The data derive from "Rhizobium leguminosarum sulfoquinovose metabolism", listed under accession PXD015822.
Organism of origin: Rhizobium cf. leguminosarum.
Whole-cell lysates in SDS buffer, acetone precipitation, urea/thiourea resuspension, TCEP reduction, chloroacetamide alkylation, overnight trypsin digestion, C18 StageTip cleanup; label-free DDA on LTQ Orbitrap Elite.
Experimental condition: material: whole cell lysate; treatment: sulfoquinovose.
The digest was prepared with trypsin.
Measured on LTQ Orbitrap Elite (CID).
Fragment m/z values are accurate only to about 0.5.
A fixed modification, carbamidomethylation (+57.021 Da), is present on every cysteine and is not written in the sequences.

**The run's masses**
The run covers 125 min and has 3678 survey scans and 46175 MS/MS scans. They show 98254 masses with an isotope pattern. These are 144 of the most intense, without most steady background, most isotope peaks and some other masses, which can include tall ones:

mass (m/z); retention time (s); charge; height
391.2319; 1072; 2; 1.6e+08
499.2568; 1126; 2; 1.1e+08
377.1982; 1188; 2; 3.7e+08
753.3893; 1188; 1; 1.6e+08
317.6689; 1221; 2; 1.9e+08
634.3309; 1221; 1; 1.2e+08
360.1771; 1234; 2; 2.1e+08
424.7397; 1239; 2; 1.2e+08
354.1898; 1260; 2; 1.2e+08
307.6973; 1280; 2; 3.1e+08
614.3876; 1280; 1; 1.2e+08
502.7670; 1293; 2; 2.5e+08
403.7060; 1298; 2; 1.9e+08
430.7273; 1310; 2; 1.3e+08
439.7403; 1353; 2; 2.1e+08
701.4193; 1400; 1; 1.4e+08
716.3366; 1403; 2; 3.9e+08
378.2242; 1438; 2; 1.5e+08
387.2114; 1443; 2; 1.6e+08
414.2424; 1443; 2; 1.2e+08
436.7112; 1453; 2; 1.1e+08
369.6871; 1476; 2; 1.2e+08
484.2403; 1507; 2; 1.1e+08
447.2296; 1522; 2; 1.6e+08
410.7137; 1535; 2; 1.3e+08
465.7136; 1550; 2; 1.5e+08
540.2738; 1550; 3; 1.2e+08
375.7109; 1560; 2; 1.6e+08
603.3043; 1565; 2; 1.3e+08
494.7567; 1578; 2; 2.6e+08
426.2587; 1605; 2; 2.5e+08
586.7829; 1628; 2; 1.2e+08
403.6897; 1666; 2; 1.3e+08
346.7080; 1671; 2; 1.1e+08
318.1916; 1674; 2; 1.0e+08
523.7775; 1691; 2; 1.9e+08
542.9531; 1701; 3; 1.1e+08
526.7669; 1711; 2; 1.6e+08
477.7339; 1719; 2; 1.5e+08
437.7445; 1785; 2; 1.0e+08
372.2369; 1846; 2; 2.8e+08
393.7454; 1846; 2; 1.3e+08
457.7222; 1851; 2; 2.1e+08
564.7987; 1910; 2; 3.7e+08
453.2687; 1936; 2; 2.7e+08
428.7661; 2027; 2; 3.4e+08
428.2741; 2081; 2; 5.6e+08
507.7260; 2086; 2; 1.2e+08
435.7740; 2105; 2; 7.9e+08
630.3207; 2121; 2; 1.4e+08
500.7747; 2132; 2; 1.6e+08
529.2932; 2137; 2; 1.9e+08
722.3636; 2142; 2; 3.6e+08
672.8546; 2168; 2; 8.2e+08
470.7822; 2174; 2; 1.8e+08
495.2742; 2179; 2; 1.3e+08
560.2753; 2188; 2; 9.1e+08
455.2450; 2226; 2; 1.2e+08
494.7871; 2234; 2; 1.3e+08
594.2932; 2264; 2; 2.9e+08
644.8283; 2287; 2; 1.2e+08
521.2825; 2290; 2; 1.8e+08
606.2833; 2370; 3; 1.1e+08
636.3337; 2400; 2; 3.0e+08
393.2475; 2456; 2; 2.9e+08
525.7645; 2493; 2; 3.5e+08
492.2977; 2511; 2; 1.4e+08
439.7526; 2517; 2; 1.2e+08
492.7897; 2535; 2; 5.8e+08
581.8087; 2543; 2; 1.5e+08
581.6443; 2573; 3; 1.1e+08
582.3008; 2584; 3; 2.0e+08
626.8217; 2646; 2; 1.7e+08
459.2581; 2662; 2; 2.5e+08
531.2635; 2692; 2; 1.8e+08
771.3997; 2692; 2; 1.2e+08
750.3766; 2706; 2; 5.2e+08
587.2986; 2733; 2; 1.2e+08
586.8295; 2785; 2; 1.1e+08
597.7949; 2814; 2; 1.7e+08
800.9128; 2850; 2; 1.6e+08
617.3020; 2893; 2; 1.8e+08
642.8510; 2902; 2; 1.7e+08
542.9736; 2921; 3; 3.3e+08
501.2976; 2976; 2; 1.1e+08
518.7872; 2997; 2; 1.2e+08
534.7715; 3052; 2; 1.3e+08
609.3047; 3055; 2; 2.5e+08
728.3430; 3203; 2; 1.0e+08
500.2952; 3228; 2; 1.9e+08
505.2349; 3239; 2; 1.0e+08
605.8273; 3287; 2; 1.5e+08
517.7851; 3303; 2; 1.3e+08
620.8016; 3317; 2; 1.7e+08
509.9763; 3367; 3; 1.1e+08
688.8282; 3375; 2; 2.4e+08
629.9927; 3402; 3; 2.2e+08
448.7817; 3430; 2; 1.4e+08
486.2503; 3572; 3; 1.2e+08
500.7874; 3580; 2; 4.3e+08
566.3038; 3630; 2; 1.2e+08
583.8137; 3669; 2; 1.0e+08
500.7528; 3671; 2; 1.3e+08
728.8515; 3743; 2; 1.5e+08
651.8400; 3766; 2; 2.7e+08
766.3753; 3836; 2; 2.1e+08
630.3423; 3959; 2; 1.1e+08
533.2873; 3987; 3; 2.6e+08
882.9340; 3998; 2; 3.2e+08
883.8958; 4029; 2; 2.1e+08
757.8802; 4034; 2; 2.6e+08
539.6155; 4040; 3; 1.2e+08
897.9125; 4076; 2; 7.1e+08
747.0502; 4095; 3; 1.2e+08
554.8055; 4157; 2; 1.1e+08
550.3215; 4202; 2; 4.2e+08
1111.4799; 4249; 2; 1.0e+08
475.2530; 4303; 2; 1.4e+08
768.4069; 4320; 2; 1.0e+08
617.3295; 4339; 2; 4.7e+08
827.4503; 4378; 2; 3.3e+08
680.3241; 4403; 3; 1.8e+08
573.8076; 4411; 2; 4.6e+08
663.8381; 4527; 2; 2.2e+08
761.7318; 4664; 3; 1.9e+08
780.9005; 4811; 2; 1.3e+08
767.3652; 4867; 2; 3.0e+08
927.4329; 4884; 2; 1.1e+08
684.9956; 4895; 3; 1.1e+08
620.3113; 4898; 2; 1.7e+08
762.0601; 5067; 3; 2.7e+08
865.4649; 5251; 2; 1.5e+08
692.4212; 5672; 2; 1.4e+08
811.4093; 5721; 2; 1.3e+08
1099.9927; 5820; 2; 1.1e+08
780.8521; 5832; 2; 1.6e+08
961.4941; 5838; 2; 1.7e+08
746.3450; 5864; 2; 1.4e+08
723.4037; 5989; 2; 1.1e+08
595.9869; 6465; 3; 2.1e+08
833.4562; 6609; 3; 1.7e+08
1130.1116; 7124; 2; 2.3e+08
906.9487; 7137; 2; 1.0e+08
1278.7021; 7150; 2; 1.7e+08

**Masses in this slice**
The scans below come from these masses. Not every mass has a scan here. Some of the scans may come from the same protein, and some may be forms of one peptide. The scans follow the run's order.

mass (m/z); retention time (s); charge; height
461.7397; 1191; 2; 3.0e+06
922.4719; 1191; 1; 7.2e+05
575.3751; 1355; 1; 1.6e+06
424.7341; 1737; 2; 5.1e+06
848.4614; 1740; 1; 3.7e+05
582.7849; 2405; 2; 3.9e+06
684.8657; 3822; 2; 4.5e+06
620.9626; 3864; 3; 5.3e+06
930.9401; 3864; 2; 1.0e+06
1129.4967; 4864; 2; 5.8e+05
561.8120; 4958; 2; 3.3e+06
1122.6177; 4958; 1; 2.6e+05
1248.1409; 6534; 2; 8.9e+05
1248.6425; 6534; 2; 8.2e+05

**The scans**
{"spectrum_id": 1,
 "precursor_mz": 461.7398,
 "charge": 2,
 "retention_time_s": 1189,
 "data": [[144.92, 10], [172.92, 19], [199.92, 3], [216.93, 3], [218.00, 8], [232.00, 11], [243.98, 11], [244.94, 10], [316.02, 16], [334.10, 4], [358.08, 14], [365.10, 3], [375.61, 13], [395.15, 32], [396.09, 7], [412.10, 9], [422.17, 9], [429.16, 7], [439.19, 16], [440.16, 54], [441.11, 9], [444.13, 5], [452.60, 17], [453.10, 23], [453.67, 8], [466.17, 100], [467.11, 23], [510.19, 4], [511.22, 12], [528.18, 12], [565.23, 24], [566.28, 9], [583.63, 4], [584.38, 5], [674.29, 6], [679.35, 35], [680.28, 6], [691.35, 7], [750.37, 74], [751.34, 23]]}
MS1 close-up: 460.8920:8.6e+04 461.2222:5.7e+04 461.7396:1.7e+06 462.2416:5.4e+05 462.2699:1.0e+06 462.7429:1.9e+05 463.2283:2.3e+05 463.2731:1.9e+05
Fragment matches: 144.92 [a2], 172.92 [b2], 232.00 [y2], 243.98 [b3], 358.08 [b4], 375.61 [y7++], 395.15 [y3], 396.09 [y3 isotope], 429.16 [a5], 439.19 [b5-H2O], 440.16 [b5-NH3], 441.11 [b5-NH3 isotope], 452.60 [parent-H2O++], 466.17 [y4], 467.11 [y4 isotope], 510.19 [b6-H2O], 511.22 [b6-NH3], 528.18 [b6], 565.23 [y5], 566.28 [y5 isotope], 674.29 [b7-NH3], 679.35 [y6], 680.28 [y6 isotope], 691.35 [b7], 750.37 [y7], 751.34 [y7 isotope]
What it could be:
1) TAANVAYGR (firm)

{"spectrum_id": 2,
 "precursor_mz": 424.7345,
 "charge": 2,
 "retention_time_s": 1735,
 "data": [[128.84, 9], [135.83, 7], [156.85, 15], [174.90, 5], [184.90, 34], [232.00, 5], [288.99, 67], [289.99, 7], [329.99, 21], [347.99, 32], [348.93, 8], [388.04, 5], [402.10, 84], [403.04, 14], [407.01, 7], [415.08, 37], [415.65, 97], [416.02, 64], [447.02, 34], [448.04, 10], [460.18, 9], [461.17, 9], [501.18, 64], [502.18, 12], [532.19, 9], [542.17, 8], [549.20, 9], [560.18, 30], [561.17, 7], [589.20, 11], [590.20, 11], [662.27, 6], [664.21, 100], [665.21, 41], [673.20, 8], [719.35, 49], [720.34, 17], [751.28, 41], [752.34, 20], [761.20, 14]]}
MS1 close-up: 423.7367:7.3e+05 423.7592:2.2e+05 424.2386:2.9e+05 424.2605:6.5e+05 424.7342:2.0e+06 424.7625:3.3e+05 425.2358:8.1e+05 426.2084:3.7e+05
Fragment matches: 135.83 [immonium Y], 156.85 [a2], 174.90 [y1], 184.90 [b2], 232.00 [y2], 288.99 [y3], 329.99 [b3-H2O], 347.99 [b3], 402.10 [y4], 403.04 [y4 isotope], 415.65 [parent-H2O++], 447.02 [b4], 448.04 [b4 isotope], 501.18 [y5], 502.18 [y5 isotope], 532.19 [a5], 542.17 [b5-H2O], 560.18 [b5], 561.17 [b5 isotope], 589.20 [a6], 664.21 [y6], 665.21 [y6 isotope], 751.28 [y7], 752.34 [y7 isotope]
What it could be:
1) PSYVLGGR (good)

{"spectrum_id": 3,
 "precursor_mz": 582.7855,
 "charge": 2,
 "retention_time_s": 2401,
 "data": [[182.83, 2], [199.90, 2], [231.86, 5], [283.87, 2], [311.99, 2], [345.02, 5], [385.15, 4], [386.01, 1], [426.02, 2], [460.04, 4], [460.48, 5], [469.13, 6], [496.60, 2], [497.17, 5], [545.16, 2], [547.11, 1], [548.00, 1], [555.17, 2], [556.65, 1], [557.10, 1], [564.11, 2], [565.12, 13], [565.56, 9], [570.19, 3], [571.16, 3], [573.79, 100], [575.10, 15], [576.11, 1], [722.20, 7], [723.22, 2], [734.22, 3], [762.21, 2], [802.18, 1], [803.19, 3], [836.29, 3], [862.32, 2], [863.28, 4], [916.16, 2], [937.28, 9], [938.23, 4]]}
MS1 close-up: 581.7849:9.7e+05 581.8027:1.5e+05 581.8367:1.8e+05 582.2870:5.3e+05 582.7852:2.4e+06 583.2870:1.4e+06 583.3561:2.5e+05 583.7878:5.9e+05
Fragment matches: 231.86 [y2], 345.02 [y3], 460.04 [y4], 469.13 [y8++], 573.79 [parent-H2O++], 575.10 [y5], 576.11 [y5 isotope], 722.20 [y6], 723.22 [y6 isotope], 803.19 [b7-NH3], 836.29 [y7], 937.28 [y8], 938.23 [y8 isotope]
What it could be:
1) QVTNFDDIGR (firm)

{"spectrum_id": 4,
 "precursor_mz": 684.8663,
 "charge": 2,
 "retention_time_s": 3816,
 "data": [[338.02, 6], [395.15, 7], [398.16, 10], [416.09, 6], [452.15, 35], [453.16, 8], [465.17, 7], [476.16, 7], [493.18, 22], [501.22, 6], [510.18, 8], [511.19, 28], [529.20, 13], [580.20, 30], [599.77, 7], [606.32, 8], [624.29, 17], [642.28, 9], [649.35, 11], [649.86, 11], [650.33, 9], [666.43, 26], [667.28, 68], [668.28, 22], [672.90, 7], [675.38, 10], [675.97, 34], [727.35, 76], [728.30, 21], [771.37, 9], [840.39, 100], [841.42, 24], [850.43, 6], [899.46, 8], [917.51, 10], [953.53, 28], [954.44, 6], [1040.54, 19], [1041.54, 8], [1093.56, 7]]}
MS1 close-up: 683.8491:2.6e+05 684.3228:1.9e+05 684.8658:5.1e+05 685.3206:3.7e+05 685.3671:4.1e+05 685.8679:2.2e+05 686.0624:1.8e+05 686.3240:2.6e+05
Fragment matches: 338.02 [y2], 395.15 [y3], 398.16 [b5-H2O], 416.09 [b5], 452.15 [y4], 453.16 [y4 isotope], 501.22 [a6], 511.19 [b6-H2O], 529.20 [b6], 580.20 [y5], 599.77 [y11++], 624.29 [b7-H2O], 642.28 [b7], 675.97 [parent-H2O++], 727.35 [y6], 728.30 [y6 isotope], 771.37 [b8-H2O], 840.39 [y7], 841.42 [y7 isotope], 899.46 [b9-H2O], 917.51 [b9], 953.53 [y8], 954.44 [y8 isotope], 1040.54 [y9], 1041.54 [y9 isotope]
What it could be:
1) IGGTSILFQGGYR (firm)

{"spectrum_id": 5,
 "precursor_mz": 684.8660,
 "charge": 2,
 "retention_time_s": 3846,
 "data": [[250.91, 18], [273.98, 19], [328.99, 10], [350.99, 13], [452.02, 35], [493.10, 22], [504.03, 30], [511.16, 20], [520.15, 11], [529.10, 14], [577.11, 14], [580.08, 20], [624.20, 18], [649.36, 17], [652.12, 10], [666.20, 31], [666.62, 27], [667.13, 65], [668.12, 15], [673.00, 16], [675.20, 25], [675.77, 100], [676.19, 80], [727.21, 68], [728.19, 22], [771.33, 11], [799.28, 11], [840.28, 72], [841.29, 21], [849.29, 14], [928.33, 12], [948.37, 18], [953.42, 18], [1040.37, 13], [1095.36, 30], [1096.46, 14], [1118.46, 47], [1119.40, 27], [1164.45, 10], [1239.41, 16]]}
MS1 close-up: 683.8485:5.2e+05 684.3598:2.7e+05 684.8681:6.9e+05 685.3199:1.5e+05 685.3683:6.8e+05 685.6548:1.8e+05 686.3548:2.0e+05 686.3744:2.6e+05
The same precursor as scan 4. Recurring here: that scan's b6, y4, y5, y6, y7, y8 and y9.
Fragment matches: 328.99 [b4], 452.02 [y4], 511.16 [b6-H2O], 529.10 [b6], 580.08 [y5], 624.20 [b7-H2O], 675.77 [parent-H2O++], 727.21 [y6], 728.19 [y6 isotope], 771.33 [b8-H2O], 840.28 [y7], 841.29 [y7 isotope], 953.42 [y8], 1040.37 [y9]
What it could be:
1) IGGTSILFQGGYR (firm)

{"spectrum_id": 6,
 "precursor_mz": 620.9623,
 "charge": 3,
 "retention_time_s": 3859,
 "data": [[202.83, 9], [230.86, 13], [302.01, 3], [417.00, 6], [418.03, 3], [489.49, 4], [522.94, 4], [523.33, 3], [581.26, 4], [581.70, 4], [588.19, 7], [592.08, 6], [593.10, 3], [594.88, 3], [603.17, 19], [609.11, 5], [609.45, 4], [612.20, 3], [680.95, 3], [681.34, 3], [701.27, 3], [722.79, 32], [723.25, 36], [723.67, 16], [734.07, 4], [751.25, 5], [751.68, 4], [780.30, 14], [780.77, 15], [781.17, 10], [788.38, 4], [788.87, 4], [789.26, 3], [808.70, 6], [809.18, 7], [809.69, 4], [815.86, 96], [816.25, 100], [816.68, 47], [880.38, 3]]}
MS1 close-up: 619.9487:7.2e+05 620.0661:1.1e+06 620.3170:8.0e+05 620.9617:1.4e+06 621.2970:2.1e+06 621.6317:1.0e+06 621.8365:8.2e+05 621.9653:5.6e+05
Fragment matches: 230.86 [b2], 302.01 [b3], 723.25 [y12++], 780.77 [y13++], 816.25 [y14++], 880.38 [y15++]
What it could be:
1) TEADPADFDQHNLLFK (good)

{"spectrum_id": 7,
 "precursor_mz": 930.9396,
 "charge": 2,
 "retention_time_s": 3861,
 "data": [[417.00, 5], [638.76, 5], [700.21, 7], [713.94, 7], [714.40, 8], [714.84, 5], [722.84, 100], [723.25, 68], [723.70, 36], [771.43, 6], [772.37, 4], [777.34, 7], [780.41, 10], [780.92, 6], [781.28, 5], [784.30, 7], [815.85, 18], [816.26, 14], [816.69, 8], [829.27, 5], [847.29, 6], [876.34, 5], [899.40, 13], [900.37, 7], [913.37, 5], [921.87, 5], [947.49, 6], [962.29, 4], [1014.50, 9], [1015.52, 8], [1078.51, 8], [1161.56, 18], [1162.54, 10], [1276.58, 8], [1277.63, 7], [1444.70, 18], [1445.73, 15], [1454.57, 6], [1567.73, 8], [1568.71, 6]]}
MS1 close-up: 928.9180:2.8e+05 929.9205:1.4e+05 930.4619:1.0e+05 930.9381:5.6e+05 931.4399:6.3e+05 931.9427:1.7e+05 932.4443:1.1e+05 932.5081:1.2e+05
The same neutral mass as scan 6, at another charge and at about the same time. The peaks in common include that scan's y12++, y13++ and y14++.
Fragment matches: 417.00 [b4], 638.76 [y10++], 700.21 [b7], 713.94 [y12-H2O++], 722.84 [y12++], 771.43 [y6], 780.41 [y13++], 784.30 [b14++], 815.85 [y14++], 829.27 [b8-H2O], 847.29 [b8], 899.40 [y7], 900.37 [y7 isotope], 921.87 [parent-H2O++], 962.29 [b9], 1014.50 [y8], 1161.56 [y9], 1162.54 [y9 isotope], 1276.58 [y10], 1277.63 [y10 isotope], 1444.70 [y12], 1445.73 [y12 isotope], 1454.57 [b13], 1567.73 [b14], 1568.71 [b14 isotope]
What it could be:
1) TEADPADFDQHNLLFK (firm)

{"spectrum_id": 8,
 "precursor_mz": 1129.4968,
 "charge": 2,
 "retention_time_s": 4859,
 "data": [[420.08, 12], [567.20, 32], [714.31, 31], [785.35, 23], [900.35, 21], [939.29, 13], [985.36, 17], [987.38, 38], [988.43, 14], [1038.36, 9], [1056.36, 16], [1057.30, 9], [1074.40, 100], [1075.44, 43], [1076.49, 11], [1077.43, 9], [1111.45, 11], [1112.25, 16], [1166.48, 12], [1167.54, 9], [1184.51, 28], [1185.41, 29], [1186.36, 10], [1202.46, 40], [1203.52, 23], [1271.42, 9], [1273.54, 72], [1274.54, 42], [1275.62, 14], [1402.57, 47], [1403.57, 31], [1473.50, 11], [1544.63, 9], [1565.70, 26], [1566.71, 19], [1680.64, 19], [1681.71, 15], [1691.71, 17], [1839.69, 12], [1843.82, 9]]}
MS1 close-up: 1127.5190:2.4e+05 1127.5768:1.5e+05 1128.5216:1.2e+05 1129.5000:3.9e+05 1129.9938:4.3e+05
Fragment matches: 420.08 [y4], 567.20 [y5], 714.31 [y6], 785.35 [y7], 900.35 [y8], 985.36 [b8], 987.38 [y9], 988.43 [y9 isotope], 1038.36 [b9-H2O], 1056.36 [b9], 1057.30 [b9 isotope], 1074.40 [y10], 1075.44 [y10 isotope], 1166.48 [b10-H2O], 1167.54 [b10-H2O isotope], 1184.51 [b10 or y11-H2O], 1185.41 [y11-NH3], 1186.36 [y11-NH3 isotope], 1202.46 [y11], 1203.52 [y11 isotope], 1271.42 [b11], 1273.54 [y12], 1274.54 [y12 isotope], 1402.57 [y13], 1403.57 [y13 isotope], 1473.50 [b13], 1544.63 [b14], 1565.70 [y14], 1566.71 [y14 isotope], 1680.64 [y15], 1681.71 [y15 isotope], 1691.71 [b15], 1843.82 [y16]
What it could be:
1) VSLDYDYEAQSSDAFFSSAR (firm)

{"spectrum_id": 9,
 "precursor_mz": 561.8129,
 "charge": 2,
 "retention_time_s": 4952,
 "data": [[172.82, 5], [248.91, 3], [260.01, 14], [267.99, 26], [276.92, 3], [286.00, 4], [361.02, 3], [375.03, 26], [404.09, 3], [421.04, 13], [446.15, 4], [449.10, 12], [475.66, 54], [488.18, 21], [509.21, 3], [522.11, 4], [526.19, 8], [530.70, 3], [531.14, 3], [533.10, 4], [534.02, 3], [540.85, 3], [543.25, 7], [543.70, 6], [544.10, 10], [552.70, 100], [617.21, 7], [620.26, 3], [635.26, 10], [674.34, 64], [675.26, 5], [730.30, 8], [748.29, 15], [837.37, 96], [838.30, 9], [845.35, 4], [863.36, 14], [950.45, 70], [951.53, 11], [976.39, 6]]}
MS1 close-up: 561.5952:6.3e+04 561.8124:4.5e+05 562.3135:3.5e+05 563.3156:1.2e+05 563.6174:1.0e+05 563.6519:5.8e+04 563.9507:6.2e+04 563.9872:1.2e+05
Fragment matches: 260.01 [y2], 267.99 [b3-H2O], 286.00 [b3], 375.03 [y3], 421.04 [a4], 449.10 [b4], 475.66 [y7++], 488.18 [y4], 526.19 [y8++], 552.70 [parent-H2O++], 617.21 [b5-H2O], 635.26 [b5], 674.34 [y5], 675.26 [y5 isotope], 730.30 [b6-H2O], 748.29 [b6], 837.37 [y6], 838.30 [y6 isotope], 845.35 [b7-H2O], 863.36 [b7], 950.45 [y7], 951.53 [y7 isotope], 976.39 [b8]
What it could be:
1) ATLYWLDLK (firm)

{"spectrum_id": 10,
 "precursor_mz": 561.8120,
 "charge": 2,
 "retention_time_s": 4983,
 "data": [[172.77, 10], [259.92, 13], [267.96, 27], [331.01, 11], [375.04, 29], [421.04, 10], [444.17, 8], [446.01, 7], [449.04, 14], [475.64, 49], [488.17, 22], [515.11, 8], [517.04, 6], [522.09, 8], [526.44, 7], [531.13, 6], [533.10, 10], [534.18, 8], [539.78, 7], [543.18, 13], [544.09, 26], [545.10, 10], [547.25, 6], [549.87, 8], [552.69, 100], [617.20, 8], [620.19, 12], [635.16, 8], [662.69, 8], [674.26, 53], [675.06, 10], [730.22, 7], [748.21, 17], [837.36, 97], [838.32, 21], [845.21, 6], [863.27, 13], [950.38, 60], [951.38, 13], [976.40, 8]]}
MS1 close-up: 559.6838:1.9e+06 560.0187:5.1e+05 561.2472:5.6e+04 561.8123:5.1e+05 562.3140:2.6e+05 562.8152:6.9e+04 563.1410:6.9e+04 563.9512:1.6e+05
The same precursor as scan 9. The peaks in common include that scan's y2, y3, y4, y5, y6, y7, y7++ and y8++.
Fragment matches: 259.92 [y2], 267.96 [b3-H2O], 375.04 [y3], 421.04 [a4], 449.04 [b4], 475.64 [y7++], 488.17 [y4], 517.04 [y8-H2O++], 526.44 [y8++], 552.69 [parent-H2O++], 617.20 [b5-H2O], 635.16 [b5], 674.26 [y5], 730.22 [b6-H2O], 748.21 [b6], 837.36 [y6], 838.32 [y6 isotope], 845.21 [b7-H2O], 863.27 [b7], 950.38 [y7], 951.38 [y7 isotope], 976.40 [b8]
What it could be:
1) ATLYWLDLK (firm)

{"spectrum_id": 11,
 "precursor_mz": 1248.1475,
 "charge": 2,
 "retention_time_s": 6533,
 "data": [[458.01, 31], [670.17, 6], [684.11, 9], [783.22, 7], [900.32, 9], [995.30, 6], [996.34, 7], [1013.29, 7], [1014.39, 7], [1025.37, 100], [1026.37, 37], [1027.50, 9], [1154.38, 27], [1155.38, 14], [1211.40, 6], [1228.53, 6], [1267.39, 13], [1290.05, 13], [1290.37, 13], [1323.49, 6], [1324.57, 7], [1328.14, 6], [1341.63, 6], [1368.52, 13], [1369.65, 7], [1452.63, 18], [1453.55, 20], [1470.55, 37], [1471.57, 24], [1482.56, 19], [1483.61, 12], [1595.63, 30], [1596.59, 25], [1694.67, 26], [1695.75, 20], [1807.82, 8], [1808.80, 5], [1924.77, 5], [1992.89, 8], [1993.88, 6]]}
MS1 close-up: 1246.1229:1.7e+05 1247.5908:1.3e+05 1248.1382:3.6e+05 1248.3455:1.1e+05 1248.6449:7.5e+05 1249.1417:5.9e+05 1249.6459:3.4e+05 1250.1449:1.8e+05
Fragment matches: 458.01 [y4], 670.17 [b9-H2O], 684.11 [y6], 783.22 [b10-H2O], 900.32 [b11], 995.30 [b12-H2O], 996.34 [b12-NH3], 1013.29 [b12], 1025.37 [y9], 1026.37 [y9 isotope], 1154.38 [y10], 1155.38 [y10 isotope], 1211.40 [b14-NH3], 1228.53 [b14], 1267.39 [y11], 1323.49 [b15-H2O], 1324.57 [b15-NH3], 1341.63 [b15], 1368.52 [y12], 1369.65 [y12 isotope], 1452.63 [b16-H2O], 1453.55 [b16-NH3], 1470.55 [b16], 1471.57 [b16 isotope], 1482.56 [y13], 1483.61 [y13 isotope], 1595.63 [y14], 1596.59 [y14 isotope], 1694.67 [y15], 1695.75 [y15 isotope], 1807.82 [y16], 1808.80 [y16 isotope], 1924.77 [b20], 1992.89 [y19], 1993.88 [y19 isotope]
What it could be:
1) GGSGMLGGAIVLNTLEPEDLIPEGR (tentative)
2) GGSGMLGGAIVLNTLEPEDIIPEGR (tentative)

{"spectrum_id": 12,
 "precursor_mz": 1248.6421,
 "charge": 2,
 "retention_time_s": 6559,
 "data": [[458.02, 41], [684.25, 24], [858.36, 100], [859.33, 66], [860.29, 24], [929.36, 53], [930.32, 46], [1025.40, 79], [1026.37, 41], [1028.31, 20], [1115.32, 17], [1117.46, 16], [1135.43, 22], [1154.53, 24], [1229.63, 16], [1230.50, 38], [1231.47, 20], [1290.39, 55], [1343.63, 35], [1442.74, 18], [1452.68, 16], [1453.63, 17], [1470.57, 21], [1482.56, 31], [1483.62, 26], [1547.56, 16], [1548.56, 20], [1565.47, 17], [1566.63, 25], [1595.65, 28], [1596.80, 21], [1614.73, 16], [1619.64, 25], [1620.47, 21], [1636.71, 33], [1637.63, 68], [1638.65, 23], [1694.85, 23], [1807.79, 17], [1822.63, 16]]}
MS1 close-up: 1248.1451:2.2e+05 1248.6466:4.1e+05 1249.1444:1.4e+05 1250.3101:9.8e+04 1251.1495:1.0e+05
Fragment matches: 458.02 [y4], 684.25 [y6], 1025.40 [y9], 1026.37 [y9 isotope], 1154.53 [y10], 1452.68 [b16-H2O], 1453.63 [b16-NH3], 1470.57 [b16], 1482.56 [y13], 1483.62 [y13 isotope], 1595.65 [y14], 1596.80 [y14 isotope], 1694.85 [y15], 1807.79 [y16]
What it could be:
1) GGSGMLGGAIVLNTLEPEDLIPEGR isolated at M+1 (tentative)
2) GGSGMLGGAIVLNTLEPEDIIPEGR isolated at M+1 (tentative)

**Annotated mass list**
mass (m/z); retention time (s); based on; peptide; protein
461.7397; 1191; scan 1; TAANVAYGR; TonB-dependent hemoglobin/transferrin/lactoferrin family receptor (A0A7Y2W6E7)
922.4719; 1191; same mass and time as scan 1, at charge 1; TAANVAYGR; TonB-dependent hemoglobin/transferrin/lactoferrin family receptor (A0A7Y2W6E7)
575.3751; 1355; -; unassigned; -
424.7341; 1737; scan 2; PSYVLGGR; -
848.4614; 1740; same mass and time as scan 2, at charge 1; PSYVLGGR; -
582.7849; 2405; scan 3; QVTNFDDIGR; TonB-dependent hemoglobin/transferrin/lactoferrin family receptor (A0A7Y2W6E7)
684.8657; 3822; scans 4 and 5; IGGTSILFQGGYR; TonB-dependent hemoglobin/transferrin/lactoferrin family receptor (A0A7Y2W6E7)
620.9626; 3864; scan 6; TEADPADFDQHNLLFK; TonB-dependent hemoglobin/transferrin/lactoferrin family receptor (A0A7Y2W6E7)
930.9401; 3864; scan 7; TEADPADFDQHNLLFK; TonB-dependent hemoglobin/transferrin/lactoferrin family receptor (A0A7Y2W6E7)
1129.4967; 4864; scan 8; VSLDYDYEAQSSDAFFSSAR; TonB-dependent hemoglobin/transferrin/lactoferrin family receptor (A0A7Y2W6E7)
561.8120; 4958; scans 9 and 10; ATLYWLDLK; TonB-dependent hemoglobin/transferrin/lactoferrin family receptor (A0A7Y2W6E7)
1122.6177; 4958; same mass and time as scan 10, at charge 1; ATLYWLDLK; TonB-dependent hemoglobin/transferrin/lactoferrin family receptor (A0A7Y2W6E7)
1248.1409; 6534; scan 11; GGSGMLGGAIVLNTLEPEDLIPEGR (I or L uncertain); TonB-dependent hemoglobin/transferrin/lactoferrin family receptor (A0A7Y2W6E7)
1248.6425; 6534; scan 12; GGSGMLGGAIVLNTLEPEDLIPEGR isolated at M+1 (I or L uncertain); TonB-dependent hemoglobin/transferrin/lactoferrin family receptor (A0A7Y2W6E7)

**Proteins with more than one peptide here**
- Scans 1, 3, 4, 5, 6, 7, 8, 9, 10, 11 and 12: 7 peptides of TonB-dependent hemoglobin/transferrin/lactoferrin family receptor (HLI17_18505, A0A7Y2W6E7, Rhizobium laguerreae). These scans cover residues 78-87, 164-188, 215-227, 246-261, 313-341 and 350-358 of its 750 residues.